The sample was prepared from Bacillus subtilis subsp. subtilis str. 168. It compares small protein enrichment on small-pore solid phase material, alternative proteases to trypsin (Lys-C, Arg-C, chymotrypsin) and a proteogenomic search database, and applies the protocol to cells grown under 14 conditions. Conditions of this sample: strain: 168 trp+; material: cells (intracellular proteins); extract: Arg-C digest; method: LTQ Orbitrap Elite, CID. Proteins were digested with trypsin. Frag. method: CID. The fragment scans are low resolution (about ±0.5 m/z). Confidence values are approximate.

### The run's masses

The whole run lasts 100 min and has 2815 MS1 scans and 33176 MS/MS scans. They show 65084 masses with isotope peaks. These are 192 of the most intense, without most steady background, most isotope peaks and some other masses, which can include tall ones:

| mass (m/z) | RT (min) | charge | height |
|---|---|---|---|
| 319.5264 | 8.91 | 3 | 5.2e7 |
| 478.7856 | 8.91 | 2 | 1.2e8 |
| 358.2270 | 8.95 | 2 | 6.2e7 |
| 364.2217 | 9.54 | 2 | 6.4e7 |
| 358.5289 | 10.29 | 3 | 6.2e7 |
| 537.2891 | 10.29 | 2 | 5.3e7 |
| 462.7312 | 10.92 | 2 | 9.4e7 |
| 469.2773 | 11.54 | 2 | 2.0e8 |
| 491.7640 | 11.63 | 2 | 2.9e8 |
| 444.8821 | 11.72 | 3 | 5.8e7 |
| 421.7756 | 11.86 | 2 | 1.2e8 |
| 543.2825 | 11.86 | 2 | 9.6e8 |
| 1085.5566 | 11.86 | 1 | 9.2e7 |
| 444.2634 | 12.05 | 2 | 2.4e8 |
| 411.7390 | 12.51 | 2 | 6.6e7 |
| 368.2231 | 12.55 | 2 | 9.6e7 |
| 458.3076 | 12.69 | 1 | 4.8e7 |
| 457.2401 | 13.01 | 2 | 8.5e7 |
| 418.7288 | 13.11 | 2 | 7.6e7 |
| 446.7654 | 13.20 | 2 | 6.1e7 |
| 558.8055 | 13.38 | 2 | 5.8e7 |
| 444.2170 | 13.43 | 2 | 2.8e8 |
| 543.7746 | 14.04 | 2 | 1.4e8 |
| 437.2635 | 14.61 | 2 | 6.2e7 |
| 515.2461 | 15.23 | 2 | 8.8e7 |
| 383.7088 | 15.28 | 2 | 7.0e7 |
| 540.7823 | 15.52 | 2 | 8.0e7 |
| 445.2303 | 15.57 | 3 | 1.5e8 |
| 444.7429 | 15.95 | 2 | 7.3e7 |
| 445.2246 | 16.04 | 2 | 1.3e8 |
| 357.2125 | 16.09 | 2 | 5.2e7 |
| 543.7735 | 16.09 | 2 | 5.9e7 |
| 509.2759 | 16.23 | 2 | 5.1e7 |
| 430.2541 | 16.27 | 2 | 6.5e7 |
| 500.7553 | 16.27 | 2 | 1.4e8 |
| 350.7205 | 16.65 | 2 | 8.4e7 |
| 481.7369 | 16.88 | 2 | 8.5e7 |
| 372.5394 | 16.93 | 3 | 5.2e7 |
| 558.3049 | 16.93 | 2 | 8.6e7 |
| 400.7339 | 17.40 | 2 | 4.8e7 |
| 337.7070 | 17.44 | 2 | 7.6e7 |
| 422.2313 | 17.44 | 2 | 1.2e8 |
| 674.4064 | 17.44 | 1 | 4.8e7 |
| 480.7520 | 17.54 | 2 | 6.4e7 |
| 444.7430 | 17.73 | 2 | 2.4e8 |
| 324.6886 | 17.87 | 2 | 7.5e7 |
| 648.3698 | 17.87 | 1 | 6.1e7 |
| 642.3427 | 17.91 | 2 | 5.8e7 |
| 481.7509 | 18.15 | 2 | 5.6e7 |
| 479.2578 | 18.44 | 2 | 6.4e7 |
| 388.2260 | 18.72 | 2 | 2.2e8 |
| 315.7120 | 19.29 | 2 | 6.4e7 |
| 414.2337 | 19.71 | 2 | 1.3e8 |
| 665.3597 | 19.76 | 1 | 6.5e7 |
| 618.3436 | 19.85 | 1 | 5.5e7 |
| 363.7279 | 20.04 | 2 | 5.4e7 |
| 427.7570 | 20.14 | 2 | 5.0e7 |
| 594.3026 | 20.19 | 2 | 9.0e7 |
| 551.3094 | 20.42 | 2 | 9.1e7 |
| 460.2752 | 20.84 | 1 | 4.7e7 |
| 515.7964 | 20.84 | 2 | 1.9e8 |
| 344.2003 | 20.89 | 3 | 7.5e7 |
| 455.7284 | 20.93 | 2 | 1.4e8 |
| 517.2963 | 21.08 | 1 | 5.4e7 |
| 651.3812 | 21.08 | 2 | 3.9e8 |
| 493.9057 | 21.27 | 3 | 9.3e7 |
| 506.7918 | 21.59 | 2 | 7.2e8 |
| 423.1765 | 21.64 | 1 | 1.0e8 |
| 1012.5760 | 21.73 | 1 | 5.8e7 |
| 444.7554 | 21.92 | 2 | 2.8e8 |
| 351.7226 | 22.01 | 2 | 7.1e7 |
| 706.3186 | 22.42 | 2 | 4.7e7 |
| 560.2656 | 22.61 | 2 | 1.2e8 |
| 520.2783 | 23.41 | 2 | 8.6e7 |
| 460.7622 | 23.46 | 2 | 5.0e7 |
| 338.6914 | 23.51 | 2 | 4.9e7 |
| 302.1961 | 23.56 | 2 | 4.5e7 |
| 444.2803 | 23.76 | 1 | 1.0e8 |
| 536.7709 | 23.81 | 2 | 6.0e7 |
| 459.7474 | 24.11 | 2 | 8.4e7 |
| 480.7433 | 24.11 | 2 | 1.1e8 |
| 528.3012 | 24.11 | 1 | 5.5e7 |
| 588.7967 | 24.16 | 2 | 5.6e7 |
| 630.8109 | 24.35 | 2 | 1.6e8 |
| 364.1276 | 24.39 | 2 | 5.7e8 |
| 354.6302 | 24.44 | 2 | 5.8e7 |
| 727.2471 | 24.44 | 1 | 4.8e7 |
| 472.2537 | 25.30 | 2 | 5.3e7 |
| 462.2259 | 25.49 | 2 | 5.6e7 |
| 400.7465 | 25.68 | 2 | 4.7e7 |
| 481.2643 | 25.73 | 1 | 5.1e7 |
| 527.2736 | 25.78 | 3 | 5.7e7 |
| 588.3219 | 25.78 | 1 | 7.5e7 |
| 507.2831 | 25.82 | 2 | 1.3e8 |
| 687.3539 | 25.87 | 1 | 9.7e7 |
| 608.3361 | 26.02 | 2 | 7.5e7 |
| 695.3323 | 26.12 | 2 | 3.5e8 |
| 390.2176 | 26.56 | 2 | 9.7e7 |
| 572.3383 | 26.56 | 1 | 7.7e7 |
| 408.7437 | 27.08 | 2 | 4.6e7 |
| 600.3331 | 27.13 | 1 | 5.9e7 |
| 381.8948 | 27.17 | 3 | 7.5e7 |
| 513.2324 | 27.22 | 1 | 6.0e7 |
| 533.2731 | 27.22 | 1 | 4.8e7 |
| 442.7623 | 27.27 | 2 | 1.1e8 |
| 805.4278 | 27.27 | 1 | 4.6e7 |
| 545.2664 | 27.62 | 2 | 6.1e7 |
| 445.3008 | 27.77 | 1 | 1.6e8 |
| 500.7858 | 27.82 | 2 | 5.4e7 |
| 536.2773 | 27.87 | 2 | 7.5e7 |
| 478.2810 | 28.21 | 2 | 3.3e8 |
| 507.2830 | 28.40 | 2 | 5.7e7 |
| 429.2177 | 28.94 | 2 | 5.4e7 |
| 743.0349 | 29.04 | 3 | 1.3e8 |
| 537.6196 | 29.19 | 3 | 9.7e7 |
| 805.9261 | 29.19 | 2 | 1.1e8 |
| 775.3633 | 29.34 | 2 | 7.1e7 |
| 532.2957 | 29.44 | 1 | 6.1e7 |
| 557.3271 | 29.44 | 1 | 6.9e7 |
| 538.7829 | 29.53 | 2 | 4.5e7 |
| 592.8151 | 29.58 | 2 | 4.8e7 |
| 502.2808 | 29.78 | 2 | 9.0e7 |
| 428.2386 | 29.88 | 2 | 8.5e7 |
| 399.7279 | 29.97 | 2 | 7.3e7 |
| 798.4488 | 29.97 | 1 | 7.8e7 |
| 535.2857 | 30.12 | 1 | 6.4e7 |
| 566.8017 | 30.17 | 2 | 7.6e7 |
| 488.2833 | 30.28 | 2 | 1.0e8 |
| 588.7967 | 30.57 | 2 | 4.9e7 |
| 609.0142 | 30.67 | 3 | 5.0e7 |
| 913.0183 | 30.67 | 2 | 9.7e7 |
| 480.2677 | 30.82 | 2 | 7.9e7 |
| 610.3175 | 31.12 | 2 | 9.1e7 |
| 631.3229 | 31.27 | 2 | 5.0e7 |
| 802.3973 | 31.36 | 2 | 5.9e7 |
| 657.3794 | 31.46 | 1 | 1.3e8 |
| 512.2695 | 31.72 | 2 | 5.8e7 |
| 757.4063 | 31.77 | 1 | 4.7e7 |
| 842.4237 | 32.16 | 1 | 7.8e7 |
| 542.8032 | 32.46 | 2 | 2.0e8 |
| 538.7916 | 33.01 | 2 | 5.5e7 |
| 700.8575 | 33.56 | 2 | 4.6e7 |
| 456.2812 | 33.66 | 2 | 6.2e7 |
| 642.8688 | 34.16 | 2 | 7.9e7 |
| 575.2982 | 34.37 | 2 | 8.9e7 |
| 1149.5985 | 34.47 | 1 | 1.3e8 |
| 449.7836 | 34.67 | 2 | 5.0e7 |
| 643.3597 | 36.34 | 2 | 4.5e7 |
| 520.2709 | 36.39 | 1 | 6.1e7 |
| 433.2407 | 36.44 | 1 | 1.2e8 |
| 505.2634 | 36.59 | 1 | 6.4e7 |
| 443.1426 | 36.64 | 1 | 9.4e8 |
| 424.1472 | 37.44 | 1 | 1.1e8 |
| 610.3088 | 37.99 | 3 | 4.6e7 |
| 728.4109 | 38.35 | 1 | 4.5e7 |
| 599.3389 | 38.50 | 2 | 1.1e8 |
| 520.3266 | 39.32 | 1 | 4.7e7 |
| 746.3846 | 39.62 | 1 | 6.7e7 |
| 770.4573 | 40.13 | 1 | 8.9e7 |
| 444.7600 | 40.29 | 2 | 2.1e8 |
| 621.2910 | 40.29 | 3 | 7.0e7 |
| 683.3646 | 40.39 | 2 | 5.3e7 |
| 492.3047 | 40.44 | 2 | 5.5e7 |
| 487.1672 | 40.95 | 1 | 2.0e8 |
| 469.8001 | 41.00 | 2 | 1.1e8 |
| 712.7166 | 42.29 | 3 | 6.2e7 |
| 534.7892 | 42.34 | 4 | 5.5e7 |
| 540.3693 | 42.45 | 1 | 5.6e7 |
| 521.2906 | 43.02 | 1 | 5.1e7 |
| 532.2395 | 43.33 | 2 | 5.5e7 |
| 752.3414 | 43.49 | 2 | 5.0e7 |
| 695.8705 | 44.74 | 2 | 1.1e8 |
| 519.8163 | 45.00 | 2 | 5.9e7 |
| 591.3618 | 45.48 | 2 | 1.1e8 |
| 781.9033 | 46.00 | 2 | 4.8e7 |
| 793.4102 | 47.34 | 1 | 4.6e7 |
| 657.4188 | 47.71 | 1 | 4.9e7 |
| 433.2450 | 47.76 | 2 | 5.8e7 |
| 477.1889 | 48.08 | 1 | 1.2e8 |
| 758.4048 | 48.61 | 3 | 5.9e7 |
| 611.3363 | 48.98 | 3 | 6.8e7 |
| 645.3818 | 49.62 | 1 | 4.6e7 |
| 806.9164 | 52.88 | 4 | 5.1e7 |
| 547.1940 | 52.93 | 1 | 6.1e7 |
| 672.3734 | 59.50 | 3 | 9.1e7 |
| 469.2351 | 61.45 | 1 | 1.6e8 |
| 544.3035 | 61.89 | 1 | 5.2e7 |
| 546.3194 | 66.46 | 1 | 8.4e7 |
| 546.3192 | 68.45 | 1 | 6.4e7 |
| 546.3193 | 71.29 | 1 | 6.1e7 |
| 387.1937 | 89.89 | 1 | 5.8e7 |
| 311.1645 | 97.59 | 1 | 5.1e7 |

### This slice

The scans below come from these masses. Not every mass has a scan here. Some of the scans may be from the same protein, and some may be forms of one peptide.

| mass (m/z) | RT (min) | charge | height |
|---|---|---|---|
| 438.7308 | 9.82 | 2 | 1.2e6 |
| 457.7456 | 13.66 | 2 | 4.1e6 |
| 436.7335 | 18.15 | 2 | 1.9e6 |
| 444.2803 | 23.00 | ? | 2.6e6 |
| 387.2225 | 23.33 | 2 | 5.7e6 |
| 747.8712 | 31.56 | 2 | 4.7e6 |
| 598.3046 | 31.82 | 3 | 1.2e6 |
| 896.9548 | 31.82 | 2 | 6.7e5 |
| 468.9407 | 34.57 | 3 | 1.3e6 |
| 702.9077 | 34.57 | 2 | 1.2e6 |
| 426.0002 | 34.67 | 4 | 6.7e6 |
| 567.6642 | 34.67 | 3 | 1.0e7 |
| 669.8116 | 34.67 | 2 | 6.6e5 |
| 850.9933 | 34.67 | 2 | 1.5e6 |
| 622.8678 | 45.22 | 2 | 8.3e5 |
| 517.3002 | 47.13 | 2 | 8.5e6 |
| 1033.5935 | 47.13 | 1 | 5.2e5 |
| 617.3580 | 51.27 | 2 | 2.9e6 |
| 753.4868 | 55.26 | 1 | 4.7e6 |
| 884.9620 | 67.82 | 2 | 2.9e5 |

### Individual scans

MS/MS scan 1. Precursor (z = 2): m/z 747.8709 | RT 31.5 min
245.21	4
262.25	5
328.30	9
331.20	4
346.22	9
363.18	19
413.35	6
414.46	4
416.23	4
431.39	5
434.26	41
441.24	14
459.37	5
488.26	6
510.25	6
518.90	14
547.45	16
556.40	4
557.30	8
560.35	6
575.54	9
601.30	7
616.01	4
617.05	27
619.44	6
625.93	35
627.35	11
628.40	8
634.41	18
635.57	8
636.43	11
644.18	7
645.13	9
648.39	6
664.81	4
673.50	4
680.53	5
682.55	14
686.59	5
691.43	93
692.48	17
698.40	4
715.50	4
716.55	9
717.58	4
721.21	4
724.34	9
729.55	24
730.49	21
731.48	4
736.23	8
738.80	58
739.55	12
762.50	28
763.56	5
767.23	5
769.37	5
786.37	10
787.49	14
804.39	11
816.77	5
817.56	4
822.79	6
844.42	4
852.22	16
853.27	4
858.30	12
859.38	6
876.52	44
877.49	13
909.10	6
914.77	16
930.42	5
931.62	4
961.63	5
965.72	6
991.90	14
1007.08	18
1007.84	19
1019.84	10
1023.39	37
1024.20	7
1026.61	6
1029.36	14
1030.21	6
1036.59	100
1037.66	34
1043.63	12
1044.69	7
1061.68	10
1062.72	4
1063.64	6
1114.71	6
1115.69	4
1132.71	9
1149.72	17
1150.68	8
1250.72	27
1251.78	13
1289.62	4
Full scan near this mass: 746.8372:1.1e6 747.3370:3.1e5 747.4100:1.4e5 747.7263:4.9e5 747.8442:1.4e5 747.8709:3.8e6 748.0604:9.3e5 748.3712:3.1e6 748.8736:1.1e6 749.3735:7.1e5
Peak identities: y10 = 1036.59 | y7 = 691.43 | p-H2O++ = 738.80 | y9 = 876.52 | y4 = 434.26 | y12++ = 625.93 | y10 13C = 1037.66 | y8 = 762.50 | y12 = 1250.72 | y12-H2O++ = 617.05 | y3 = 363.18 | y6 = 634.41 | y11 = 1149.72 | y7 13C = 692.48 | y5 = 547.45 | y13-H2O++ = 682.55 | y10++ = 518.90 | b4-H2O = 441.24 | b7-NH3 = 787.49 | y9 13C = 877.49 | y12 13C = 1251.78 | b10-H2O = 1043.63 | b7 = 804.39 | b7-H2O = 786.37 | b10 = 1061.68 | b3 = 346.22 | y11++ = 575.54 | b3-H2O = 328.30 | b11 = 1132.71 | y11 13C = 1150.68 | y6 13C = 635.57 | b5-H2O = 601.30 | b5 = 619.44 | a4 = 431.39 | y8 13C = 763.56 | y2 = 262.25 | b4 = 459.37 | b9-H2O = 930.42 | b8-NH3 = 844.42 | y7-H2O = 673.50 | y4-H2O = 416.23 | b10 13C = 1062.72 | b6-H2O = 715.50
Possible sequences:
- IMTIC(cam)NAGSIATSR (99%)

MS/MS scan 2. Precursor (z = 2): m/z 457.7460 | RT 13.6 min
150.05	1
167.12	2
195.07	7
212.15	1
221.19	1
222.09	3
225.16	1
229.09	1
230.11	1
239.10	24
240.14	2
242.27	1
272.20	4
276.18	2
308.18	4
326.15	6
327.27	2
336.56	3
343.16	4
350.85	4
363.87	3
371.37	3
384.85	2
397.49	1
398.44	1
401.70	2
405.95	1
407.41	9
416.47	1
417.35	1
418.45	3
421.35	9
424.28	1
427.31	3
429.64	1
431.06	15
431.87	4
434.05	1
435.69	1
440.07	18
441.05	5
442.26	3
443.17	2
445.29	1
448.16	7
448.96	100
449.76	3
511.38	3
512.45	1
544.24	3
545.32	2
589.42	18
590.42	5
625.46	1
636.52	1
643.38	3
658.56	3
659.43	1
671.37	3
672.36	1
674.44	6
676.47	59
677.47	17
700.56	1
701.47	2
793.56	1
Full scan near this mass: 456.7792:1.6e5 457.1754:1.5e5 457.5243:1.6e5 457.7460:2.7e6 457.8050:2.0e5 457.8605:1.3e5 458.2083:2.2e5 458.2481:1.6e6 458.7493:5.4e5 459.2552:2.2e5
Peak identities: p-H2O++ = 448.96 | y6 = 676.47 | b2 = 239.10 | y5 = 589.42 | y6 13C = 677.47 | y7++ = 407.41 | b3 = 326.15 | y5 13C = 590.42 | y2 = 272.20 | b3-H2O = 308.18 | b6 = 643.38 | y3 = 371.37 | b5 = 544.24
Possible sequences:
- THSFAVPR (99%)

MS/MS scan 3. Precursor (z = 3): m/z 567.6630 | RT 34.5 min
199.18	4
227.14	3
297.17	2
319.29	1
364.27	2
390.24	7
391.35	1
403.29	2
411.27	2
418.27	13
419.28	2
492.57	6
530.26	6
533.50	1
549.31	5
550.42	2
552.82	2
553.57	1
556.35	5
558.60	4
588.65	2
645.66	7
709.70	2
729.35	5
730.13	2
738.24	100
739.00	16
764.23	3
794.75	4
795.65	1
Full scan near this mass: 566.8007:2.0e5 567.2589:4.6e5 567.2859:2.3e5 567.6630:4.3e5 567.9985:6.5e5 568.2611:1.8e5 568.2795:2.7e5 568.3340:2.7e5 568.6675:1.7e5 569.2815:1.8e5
Peak identities: y13++ = 738.24 | y11++ = 645.66 | a2 = 199.18 | y14++ = 794.75 | b14++ = 764.23 | b2 = 227.14 | y12++ = 709.70 | y10++ = 588.65
Possible sequences:
- LIGQNALQLFKKGDR (99%)

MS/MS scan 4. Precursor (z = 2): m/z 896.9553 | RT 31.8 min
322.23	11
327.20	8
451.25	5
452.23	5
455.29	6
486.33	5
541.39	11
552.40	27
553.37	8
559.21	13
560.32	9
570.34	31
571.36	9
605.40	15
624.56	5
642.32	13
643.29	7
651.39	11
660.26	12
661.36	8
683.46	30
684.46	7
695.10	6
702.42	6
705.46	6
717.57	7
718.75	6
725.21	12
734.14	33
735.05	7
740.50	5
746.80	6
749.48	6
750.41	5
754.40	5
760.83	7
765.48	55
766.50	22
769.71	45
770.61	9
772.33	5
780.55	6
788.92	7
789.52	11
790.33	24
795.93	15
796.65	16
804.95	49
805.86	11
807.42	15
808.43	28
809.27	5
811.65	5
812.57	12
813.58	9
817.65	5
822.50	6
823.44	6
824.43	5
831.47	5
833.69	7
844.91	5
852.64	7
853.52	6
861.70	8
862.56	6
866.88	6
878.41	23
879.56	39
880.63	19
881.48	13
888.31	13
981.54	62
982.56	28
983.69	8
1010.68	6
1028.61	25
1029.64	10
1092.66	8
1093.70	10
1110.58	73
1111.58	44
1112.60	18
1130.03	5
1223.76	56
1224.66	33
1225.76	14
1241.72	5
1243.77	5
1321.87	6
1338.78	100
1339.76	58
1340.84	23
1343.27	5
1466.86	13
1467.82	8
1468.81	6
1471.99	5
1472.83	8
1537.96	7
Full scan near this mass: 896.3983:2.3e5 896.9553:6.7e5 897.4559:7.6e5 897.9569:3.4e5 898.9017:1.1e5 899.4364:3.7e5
Peak identities: y11 = 1338.78 | y9 = 1110.58 | y8 = 981.54 | y11 13C = 1339.76 | y10 = 1223.76 | y6 = 765.48 | y14++ = 804.95 | y13++ = 769.71 | y9 13C = 1111.58 | y12++ = 734.14 | y10 13C = 1224.66 | b6 = 570.34 | b7 = 683.46 | y8 13C = 982.56 | y4 or b6-H2O = 552.40 | b10 = 1028.61 | y6 13C = 766.50 | y14-H2O++ = 795.93 | y12 = 1466.86 | p-H2O++ = 888.31 | b8 = 812.57 | y2 = 322.23 | y5 = 651.39 | b10 13C = 1029.64 | b6 13C = 571.36 | b4 = 327.20 | y15++ = 861.70 | y12 13C = 1467.82 | y9-H2O = 1092.66 | b7 13C = 684.46 | y13 = 1537.96 | b10-H2O = 1010.68 | b5 = 455.29 | b12 = 1241.72 | y3 = 451.25
Possible sequences:
- ALAAKDIETDNVTEFR (99%)

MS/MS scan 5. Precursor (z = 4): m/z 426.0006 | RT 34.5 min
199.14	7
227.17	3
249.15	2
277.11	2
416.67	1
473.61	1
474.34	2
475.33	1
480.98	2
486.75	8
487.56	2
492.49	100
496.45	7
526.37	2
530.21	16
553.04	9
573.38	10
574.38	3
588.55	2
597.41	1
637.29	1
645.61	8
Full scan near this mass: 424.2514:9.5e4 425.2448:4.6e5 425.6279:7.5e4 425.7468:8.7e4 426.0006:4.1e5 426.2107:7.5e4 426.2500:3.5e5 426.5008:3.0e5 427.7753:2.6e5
Peak identities: y13+++ = 492.49 | y14+++ = 530.21 | y9++ = 553.04 | y11++ = 645.61 | a2 = 199.14 | y8++ = 496.45 | b2 = 227.17 | b5 = 526.37
Possible sequences:
- LIGQNALQLFKKGDR (99%)

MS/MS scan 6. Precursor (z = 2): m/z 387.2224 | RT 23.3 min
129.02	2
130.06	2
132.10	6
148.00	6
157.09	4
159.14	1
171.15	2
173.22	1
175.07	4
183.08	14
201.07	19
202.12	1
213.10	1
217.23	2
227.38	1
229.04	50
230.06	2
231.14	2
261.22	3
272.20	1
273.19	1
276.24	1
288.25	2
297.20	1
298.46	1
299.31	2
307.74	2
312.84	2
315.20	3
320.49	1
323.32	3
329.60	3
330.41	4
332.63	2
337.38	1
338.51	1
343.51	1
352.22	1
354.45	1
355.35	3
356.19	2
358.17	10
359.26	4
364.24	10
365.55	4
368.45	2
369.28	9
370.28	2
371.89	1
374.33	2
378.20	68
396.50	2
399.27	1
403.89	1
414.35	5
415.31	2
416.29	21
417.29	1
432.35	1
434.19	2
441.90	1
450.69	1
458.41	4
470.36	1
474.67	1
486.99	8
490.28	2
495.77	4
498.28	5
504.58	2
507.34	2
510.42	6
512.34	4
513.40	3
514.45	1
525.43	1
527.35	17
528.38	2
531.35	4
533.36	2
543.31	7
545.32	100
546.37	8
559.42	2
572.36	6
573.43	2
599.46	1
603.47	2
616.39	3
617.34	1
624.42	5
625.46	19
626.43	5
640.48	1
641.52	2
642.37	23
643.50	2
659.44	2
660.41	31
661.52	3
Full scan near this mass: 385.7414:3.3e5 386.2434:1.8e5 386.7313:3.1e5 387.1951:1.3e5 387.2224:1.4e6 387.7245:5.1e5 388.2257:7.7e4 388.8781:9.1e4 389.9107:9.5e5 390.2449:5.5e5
Peak identities: y5 = 545.32 | p-H2O++ = 378.20 | b2 = 229.04 | y6 = 660.41 | b6 = 642.37 | y4 = 416.29 | a2 = 201.07 | y5-H2O = 527.35 | b3 = 358.17 | y5 13C = 546.37 | b5 = 543.31 | y1 = 132.10 | b6-H2O = 624.42 | y3 = 359.26 | y6 13C = 661.52 | b6 13C = 643.50 | y2 = 231.14 | y4 13C = 417.29
Possible sequences:
- LDEGKVL (99%)

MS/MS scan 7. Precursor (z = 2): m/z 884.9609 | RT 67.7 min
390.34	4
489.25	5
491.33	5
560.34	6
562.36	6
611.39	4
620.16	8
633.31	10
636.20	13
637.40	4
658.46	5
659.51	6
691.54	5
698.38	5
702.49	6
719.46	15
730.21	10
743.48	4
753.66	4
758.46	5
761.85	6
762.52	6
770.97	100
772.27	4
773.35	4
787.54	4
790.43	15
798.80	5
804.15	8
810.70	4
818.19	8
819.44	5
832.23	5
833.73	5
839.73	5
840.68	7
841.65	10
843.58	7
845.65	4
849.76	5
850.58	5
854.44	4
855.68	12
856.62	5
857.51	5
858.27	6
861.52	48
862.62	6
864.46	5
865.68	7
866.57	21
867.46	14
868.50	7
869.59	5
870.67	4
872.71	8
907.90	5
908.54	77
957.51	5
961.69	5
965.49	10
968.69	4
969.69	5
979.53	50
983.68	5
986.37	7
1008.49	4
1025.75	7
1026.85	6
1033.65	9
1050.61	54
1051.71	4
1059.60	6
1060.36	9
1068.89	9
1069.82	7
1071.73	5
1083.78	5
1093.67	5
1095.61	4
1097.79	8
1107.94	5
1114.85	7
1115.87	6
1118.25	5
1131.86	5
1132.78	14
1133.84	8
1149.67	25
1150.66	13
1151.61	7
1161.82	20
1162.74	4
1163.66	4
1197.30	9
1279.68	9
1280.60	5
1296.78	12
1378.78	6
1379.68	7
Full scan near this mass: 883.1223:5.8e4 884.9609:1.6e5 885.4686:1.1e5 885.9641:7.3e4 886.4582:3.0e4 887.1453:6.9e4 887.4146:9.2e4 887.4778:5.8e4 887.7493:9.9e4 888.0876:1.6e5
Peak identities: y14++ = 770.97 | y8 = 908.54 | y10 = 1050.61 | y9 = 979.53 | b8 = 861.52 | y11 = 1149.67 | b7 = 790.43 | b6 = 719.46 | y11 13C = 1150.66 | y12 = 1296.78 | y10-NH3 = 1033.65 | y12-NH3 = 1279.68 | b8-H2O = 843.58 | a7 = 762.52 | b8 13C = 862.62 | a13 = 1378.78 | y6 = 698.38 | b10 = 1071.73 | a6 = 691.54 | y12-NH3 13C = 1280.60 | y10 13C = 1051.71 | y5 = 611.39
Possible sequences:
- DIPFFVAAPLSTFDTK (99%)

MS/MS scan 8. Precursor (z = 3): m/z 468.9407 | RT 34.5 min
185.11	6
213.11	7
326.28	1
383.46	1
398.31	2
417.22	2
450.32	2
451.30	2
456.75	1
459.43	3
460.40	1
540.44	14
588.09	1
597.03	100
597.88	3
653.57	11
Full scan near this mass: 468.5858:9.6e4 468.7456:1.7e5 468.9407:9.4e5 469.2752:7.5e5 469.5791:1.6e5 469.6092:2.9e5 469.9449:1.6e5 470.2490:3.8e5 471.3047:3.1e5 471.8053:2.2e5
Peak identities: y10++ = 597.03 | y9++ = 540.44 | y11++ = 653.57 | b2 = 213.11 | a2 = 185.11 | b3 = 326.28
Possible sequences:
- VLLFVTDNEKVK (90%)

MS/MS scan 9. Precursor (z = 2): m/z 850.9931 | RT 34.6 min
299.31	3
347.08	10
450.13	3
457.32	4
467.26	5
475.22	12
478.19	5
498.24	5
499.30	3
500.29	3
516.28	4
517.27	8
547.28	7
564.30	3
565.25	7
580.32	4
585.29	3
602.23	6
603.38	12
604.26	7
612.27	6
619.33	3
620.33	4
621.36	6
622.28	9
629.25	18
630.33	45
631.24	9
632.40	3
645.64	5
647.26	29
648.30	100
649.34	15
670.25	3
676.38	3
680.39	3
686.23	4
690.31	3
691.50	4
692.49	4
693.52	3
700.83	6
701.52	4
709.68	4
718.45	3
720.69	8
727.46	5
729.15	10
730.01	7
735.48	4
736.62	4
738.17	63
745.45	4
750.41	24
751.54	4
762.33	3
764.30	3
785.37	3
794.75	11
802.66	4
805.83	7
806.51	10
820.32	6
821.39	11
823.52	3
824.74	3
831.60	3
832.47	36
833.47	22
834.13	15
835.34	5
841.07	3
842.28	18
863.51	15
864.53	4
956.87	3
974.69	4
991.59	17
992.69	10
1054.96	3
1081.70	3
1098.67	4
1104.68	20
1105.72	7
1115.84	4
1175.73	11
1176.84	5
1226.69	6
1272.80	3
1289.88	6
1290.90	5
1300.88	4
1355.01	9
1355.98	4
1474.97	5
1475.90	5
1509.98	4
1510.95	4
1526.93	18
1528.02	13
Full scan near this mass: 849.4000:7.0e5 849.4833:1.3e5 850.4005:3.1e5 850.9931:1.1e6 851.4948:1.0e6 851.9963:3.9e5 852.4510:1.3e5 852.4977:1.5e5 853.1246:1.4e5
Peak identities: y13++ = 738.17 | y6 = 750.41 | y9 = 1104.68 | p-H2O++ = 842.28 | b14 = 1526.93 | y8 = 991.59 | y7 = 863.51 | b14 13C = 1528.02 | y4 = 475.22 | y5 = 603.38 | y14++ = 794.75 | b8-NH3 = 821.39 | y10 = 1175.73 | y8 13C = 992.69 | y3 = 347.08 | y13-H2O++ = 729.15 | y9 13C = 1105.72 | b11 = 1226.69 | y10 13C = 1176.84 | a5 = 498.24 | y6 13C = 751.54 | b10 = 1098.67 | y7 13C = 864.53 | y4-H2O = 457.32 | b6-NH3 = 580.32 | y11-NH3 = 1272.80 | b10-NH3 = 1081.70
Possible sequences:
- LIGQNALQLFKKGDR (99%)

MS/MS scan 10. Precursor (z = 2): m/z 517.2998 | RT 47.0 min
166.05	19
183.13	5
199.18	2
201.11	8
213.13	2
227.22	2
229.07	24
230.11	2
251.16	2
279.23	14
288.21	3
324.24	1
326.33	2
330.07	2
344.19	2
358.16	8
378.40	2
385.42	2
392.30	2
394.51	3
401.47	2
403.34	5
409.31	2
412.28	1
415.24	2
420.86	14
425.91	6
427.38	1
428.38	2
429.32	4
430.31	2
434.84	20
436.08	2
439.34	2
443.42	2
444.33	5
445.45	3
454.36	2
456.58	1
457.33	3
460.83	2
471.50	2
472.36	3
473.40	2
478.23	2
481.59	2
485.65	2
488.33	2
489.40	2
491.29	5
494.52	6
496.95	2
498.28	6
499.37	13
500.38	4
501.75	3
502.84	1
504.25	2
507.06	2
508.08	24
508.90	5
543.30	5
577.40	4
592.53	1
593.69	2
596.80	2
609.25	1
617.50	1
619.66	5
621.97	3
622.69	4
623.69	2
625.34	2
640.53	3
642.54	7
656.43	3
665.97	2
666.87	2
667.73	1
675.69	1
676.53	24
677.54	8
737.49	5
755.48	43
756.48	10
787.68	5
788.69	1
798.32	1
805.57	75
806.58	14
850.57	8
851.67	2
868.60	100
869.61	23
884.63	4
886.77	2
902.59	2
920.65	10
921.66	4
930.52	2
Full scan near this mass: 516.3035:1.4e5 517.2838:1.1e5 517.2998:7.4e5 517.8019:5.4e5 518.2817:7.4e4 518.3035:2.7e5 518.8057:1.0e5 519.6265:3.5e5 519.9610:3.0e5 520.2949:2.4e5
Relative to scan 6, the neutral mass is about 260.15 Da heavier. The peaks in common include scan 6's b2, b3, b5 and b6. Moved by the same mass: scan 6's y2 to 491.29 (y4 here), y4 to 676.53 (y6 here), y5 to 805.57 (y7 here), y6 to 920.65 (y8 here).
Peak identities: b8 = 868.60 | y7 = 805.57 | b7 = 755.48 | y6 = 676.53 | b2 = 229.07 | b8 13C = 869.61 | b8++ = 434.84 | y1 = 166.05 | y2 = 279.23 | y7 13C = 806.58 | y8 = 920.65 | b7 13C = 756.48 | b8-H2O = 850.57 | a2 = 201.11 | y6 13C = 677.54 | b3 = 358.16 | b6 = 642.54 | b5 = 543.30 | y4 = 491.29 | b7-H2O = 737.49 | y7++ = 403.34 | y8 13C = 921.66 | b4 = 415.24 | y8++ = 460.83 | y8-H2O = 902.59 | b8-H2O 13C = 851.67
Possible sequences:
- LDEGKVLLF (99%)

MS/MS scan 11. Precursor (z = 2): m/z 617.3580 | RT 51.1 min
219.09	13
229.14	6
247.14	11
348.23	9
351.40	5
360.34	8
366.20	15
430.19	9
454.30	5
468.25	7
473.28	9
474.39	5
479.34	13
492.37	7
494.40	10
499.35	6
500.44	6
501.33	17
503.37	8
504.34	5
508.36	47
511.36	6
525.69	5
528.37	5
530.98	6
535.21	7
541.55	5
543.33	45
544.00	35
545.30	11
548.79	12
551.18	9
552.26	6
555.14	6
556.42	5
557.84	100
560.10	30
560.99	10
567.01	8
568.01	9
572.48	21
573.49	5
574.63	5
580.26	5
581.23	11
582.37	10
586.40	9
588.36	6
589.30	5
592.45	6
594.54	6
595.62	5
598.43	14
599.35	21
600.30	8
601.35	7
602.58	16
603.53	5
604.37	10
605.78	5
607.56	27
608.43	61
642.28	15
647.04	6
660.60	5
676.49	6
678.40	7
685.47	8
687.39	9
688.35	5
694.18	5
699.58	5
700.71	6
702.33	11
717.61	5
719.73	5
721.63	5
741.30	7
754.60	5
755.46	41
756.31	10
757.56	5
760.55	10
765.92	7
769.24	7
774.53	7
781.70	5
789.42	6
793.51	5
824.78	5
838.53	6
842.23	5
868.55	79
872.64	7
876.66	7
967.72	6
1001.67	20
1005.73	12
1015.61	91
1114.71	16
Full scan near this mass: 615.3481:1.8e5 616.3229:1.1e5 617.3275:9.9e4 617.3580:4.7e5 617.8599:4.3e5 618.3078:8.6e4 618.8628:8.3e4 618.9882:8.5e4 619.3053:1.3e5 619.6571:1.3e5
Relative to scan 10, this peptide measures about 200.12 Da heavier. Shared peaks include scan 10's b2, b5, b6, b7 and b8. Shifted by that mass, divided by the ion's charge: scan 10's y1 to 366.20 (y3 here), y2 to 479.34 (y4 here), y6 to 876.66 (y8 here), y7 to 1005.73 (y9 here), y7++ to 503.37 (y9++ here).
Peak identities: b10++ = 557.84 | b9 = 1015.61 | b8 = 868.55 | p-H2O++ = 608.43 | b9++ = 508.36 | b5 = 543.33 | b7 = 755.46 | b10 = 1114.71 | b6 = 642.28 | y3 = 366.20 | y2 = 219.09 | y4 = 479.34 | y9 = 1005.73 | b7 13C = 756.31 | y3-H2O = 348.23 | y9++ = 503.37 | y8 = 876.66 | y5 = 592.45 | b2 = 229.14
Possible sequences:
- LDEGKVLLFVT (99%)

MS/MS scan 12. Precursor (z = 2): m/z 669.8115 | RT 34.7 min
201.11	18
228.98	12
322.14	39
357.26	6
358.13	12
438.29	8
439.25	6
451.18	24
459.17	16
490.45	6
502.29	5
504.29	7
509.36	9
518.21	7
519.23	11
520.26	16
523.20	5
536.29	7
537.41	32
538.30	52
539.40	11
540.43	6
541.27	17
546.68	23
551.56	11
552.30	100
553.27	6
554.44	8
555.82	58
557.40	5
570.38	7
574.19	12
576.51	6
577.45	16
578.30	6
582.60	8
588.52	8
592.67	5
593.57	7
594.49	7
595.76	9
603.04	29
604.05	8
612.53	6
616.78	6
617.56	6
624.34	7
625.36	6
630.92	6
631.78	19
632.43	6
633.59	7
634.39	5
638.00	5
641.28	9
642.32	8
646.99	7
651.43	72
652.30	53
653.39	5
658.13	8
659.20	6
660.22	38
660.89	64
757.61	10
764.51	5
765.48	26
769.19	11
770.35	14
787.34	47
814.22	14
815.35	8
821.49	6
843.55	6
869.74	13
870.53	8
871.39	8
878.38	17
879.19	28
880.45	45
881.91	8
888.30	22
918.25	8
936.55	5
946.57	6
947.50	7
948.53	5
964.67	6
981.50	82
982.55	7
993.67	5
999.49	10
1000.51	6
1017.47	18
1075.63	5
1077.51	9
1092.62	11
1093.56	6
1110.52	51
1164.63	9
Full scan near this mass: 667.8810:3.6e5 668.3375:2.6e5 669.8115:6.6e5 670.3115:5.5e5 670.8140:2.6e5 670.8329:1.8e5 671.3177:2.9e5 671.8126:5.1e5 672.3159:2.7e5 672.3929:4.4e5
Compared with scan 4, the neutral mass is about 454.29 Da lighter. The peaks in common include that scan's y2, y3, y5, y6, y8 and y9. Moved by the same mass: that scan's b8 to 358.13 (b3 here), b10 to 574.19 (b5 here), b12 to 787.34 (b7 here).
Peak identities: y4 = 552.30 | y8 = 981.50 | y5 = 651.43 | p-H2O++ = 660.89 | y9++ = 555.82 | y9 = 1110.52 | b7 = 787.34 | y7 = 880.45 | y2 = 322.14 | y6 = 765.48 | y3 = 451.18 | b8 = 888.30 | b9 = 1017.47 | a2 = 201.11 | b4 = 459.17 | b7-NH3 = 770.35 | b3 = 358.13 | b5 = 574.19 | b9-H2O = 999.49 | b10 = 1164.63 | y8 13C = 982.55 | y4 13C = 553.27
Possible sequences:
- DIETDNVTEFR (99%)

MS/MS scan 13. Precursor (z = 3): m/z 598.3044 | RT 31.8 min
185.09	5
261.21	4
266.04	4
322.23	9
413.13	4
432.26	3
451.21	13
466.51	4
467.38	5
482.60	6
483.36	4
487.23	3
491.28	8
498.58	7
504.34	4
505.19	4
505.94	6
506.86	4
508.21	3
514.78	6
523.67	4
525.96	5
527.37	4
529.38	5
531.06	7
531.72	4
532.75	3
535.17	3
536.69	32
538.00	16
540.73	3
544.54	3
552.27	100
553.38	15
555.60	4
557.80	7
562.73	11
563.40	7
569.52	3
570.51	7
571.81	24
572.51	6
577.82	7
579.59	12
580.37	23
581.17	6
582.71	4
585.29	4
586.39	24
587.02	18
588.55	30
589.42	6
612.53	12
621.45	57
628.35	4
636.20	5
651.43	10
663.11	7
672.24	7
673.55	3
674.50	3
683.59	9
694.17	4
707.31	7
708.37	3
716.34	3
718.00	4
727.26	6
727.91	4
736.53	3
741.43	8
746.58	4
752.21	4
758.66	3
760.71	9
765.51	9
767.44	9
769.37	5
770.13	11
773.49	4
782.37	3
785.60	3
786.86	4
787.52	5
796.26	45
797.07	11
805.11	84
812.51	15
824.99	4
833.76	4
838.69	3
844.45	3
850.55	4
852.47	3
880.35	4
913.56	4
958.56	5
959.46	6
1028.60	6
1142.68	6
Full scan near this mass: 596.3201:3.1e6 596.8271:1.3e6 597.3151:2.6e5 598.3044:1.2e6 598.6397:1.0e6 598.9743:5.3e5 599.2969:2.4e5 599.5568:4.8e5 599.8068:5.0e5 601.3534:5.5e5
The same neutral mass as scan 4, at another charge and at about the same time. Shared peaks include that scan's b7, b8, b10, y2, y3, y5, y6 and y14++.
Peak identities: y4 = 552.27 | y14++ = 805.11 | b12++ = 621.45 | b11++ = 571.81 | b8 = 812.51 | y3 = 451.21 | y10++ or b12-H2O++ = 612.53 | y5 = 651.43 | y2 = 322.23 | y6 = 765.51 | y13-H2O++ = 760.71 | b7 = 683.59 | y8++ = 491.28 | b6 = 570.51 | b10 = 1028.60 | b11 = 1142.68 | b2 = 185.09 | b9 = 913.56
Possible sequences:
- ALAAKDIETDNVTEFR (99%)

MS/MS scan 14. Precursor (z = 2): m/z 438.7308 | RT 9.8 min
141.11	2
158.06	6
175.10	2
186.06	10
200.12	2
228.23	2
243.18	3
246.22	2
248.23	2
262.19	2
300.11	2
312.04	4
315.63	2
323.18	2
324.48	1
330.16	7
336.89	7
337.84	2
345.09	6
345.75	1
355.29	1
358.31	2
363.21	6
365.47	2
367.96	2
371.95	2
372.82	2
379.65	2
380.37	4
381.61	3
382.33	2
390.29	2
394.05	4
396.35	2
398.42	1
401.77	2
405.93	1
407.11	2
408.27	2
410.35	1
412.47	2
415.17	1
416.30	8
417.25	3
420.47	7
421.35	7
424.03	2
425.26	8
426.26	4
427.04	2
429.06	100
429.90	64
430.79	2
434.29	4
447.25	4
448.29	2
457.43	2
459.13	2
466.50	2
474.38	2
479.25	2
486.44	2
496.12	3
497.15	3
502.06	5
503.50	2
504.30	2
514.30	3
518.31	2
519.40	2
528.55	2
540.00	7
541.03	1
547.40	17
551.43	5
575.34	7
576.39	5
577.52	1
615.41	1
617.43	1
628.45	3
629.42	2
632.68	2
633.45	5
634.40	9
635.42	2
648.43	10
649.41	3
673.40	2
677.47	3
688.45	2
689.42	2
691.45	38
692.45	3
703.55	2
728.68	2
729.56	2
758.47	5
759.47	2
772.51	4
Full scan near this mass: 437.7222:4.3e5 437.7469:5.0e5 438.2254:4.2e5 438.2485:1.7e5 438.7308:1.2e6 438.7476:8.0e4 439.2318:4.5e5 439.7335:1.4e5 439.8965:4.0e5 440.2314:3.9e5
Relative to scan 1, this peptide measures about 618.28 Da lighter. Recurring here: that scan's y2, y3, y4, y5, y6 and y7. Shifted by that mass: scan 1's b7 to 186.06 (b2 here), b11 to 514.30 (b6 here).
Peak identities: y7 = 691.45 | y5 = 547.40 | b2 = 186.06 | y6 = 634.40 | y4-H2O = 416.30 | b5-H2O = 425.26 | b4 = 330.16 | y3 = 363.21 | y4 = 434.29 | y7 13C = 692.45 | b6 = 514.30 | b3 = 243.18 | y2 = 262.19 | y7-H2O = 673.40 | y6 13C = 635.42
Possible sequences:
- NAGSIATSR (99%)

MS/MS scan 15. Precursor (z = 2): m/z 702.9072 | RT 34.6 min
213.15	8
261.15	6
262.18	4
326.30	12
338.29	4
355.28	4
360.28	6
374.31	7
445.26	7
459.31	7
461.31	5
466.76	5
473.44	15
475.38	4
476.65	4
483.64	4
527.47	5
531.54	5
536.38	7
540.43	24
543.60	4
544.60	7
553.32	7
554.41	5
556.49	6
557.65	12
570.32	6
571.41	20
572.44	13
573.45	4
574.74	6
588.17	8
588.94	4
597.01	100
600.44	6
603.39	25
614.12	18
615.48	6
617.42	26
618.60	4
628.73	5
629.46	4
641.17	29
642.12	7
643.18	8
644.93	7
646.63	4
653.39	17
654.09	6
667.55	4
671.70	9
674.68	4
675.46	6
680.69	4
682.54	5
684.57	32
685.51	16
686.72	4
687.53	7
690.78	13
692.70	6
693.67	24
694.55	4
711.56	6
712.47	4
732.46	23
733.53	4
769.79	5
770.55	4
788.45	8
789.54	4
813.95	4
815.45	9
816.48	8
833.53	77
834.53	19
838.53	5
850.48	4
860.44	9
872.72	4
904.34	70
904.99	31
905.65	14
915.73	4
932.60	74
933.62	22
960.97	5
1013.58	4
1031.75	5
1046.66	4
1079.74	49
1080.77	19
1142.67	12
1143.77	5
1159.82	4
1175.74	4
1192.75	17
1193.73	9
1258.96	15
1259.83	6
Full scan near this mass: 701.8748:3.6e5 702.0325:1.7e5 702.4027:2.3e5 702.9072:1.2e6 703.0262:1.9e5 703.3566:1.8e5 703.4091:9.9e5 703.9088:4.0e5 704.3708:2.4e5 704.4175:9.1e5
Same neutral mass as scan 8, at another charge and at about the same time. Recurring here: that scan's b2, b3, y9++, y10++ and y11++.
Peak identities: y10++ = 597.01 | y7 = 833.53 | y8 = 932.60 | y9 = 1079.74 | y5 = 617.42 | y9++ = 540.43 | y6 = 732.46 | y8 13C = 933.62 | y7 13C = 834.53 | y9 13C = 1080.77 | y10 = 1192.75 | y11++ = 653.39 | b4 = 473.44 | b5 = 572.44 | b10-NH3 = 1142.67 | b3 = 326.30 | y10 13C = 1193.73 | y7-H2O = 815.45 | b2 = 213.15 | b7 = 788.45 | y3 = 374.31 | y5-NH3 = 600.44 | b9 = 1031.75 | b10-NH3 13C = 1143.77 | b9-H2O = 1013.58 | b5 13C = 573.45 | b10 = 1159.82 | y10-NH3 = 1175.74 | b7 13C = 789.54 | y6 13C = 733.53 | y5 13C = 618.60
Possible sequences:
- VLLFVTDNEKVK (99%)

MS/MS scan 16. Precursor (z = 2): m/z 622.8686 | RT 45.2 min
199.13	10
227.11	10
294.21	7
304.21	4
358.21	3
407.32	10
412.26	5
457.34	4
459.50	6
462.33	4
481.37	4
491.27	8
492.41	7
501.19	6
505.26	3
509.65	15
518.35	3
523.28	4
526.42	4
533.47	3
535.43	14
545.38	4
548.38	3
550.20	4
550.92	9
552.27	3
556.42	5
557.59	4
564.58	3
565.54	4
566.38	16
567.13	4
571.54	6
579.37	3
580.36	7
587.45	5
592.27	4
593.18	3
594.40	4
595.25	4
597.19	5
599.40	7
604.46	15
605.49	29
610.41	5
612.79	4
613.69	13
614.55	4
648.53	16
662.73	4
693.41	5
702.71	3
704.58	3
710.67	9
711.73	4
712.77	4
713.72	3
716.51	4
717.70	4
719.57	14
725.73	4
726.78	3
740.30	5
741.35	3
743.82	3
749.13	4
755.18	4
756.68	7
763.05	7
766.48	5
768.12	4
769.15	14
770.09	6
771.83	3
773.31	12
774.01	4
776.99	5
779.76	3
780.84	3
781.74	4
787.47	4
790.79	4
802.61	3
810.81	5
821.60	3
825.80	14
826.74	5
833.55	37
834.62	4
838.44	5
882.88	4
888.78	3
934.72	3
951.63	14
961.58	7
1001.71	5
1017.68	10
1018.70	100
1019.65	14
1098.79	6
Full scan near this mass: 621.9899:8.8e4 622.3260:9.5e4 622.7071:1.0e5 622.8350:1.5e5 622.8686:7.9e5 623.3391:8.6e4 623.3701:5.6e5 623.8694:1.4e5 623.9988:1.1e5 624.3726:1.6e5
Relative to scan 9, the neutral mass is about 456.25 Da lighter. Shifted by that mass: that scan's y6 to 294.21 (y2 here), y7 to 407.32 (y3 here), y8 to 535.43 (y4 here), y9 to 648.53 (y5 here), y10 to 719.57 (y6 here).
Peak identities: y9 = 1018.70 | y7 = 833.55 | y5 = 648.53 | y10++ = 566.38 | b9 = 951.63 | y9 13C = 1019.65 | y6 = 719.57 | y4 = 535.43 | p-H2O++ = 613.69 | a2 = 199.13 | b2 = 227.11 | y3 = 407.32 | y2 = 294.21 | y8 = 961.58 | b6-NH3 = 580.36 | b7-NH3 = 693.41 | b4 = 412.26 | y7 13C = 834.62 | b5 = 526.42 | b6-H2O = 579.37 | y4-NH3 = 518.35 | b8-NH3 = 821.60
Possible sequences:
- LIGQNALQLFK (99%)

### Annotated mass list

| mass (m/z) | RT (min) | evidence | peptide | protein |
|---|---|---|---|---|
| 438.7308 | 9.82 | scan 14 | NAGSIATSR | mtnA |
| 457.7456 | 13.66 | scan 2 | THSFAVPR | mtnA |
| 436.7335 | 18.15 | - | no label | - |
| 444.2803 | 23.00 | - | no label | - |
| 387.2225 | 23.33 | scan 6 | LDEGKVL | yflT |
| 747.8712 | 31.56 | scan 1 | IMTIC(cam)NAGSIATSR | mtnA |
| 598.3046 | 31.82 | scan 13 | ALAAKDIETDNVTEFR | mtnA |
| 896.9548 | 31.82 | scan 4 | ALAAKDIETDNVTEFR | mtnA |
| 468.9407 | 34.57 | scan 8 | VLLFVTDNEKVK | yflT |
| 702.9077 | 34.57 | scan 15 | VLLFVTDNEKVK | yflT |
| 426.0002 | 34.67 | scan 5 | LIGQNALQLFKKGDR | mtnA |
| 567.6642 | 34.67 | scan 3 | LIGQNALQLFKKGDR | mtnA |
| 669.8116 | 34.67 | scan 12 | DIETDNVTEFR | mtnA |
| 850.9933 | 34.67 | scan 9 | LIGQNALQLFKKGDR | mtnA |
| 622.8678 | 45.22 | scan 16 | LIGQNALQLFK | mtnA |
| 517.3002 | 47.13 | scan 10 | LDEGKVLLF | yflT |
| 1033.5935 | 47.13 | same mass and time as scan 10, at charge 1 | LDEGKVLLF | yflT |
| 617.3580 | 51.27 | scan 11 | LDEGKVLLFVT | yflT |
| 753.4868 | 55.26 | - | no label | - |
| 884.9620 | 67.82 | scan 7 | DIPFFVAAPLSTFDTK | mtnA |

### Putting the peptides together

- Scans 1, 2, 3, 4, 5, 7, 9, 12, 13, 14 and 16: 8 peptides of Methylthioribose-1-phosphate isomerase (mtnA, O31662). These scans cover residues 2-9, 65-80, 141-169 and 265-280 of its 353 residues.
- Scans 6, 8, 10, 11 and 15: 4 peptides of General stress protein 17M (yflT, P80241). These scans cover residues 96-112 of its 115 residues.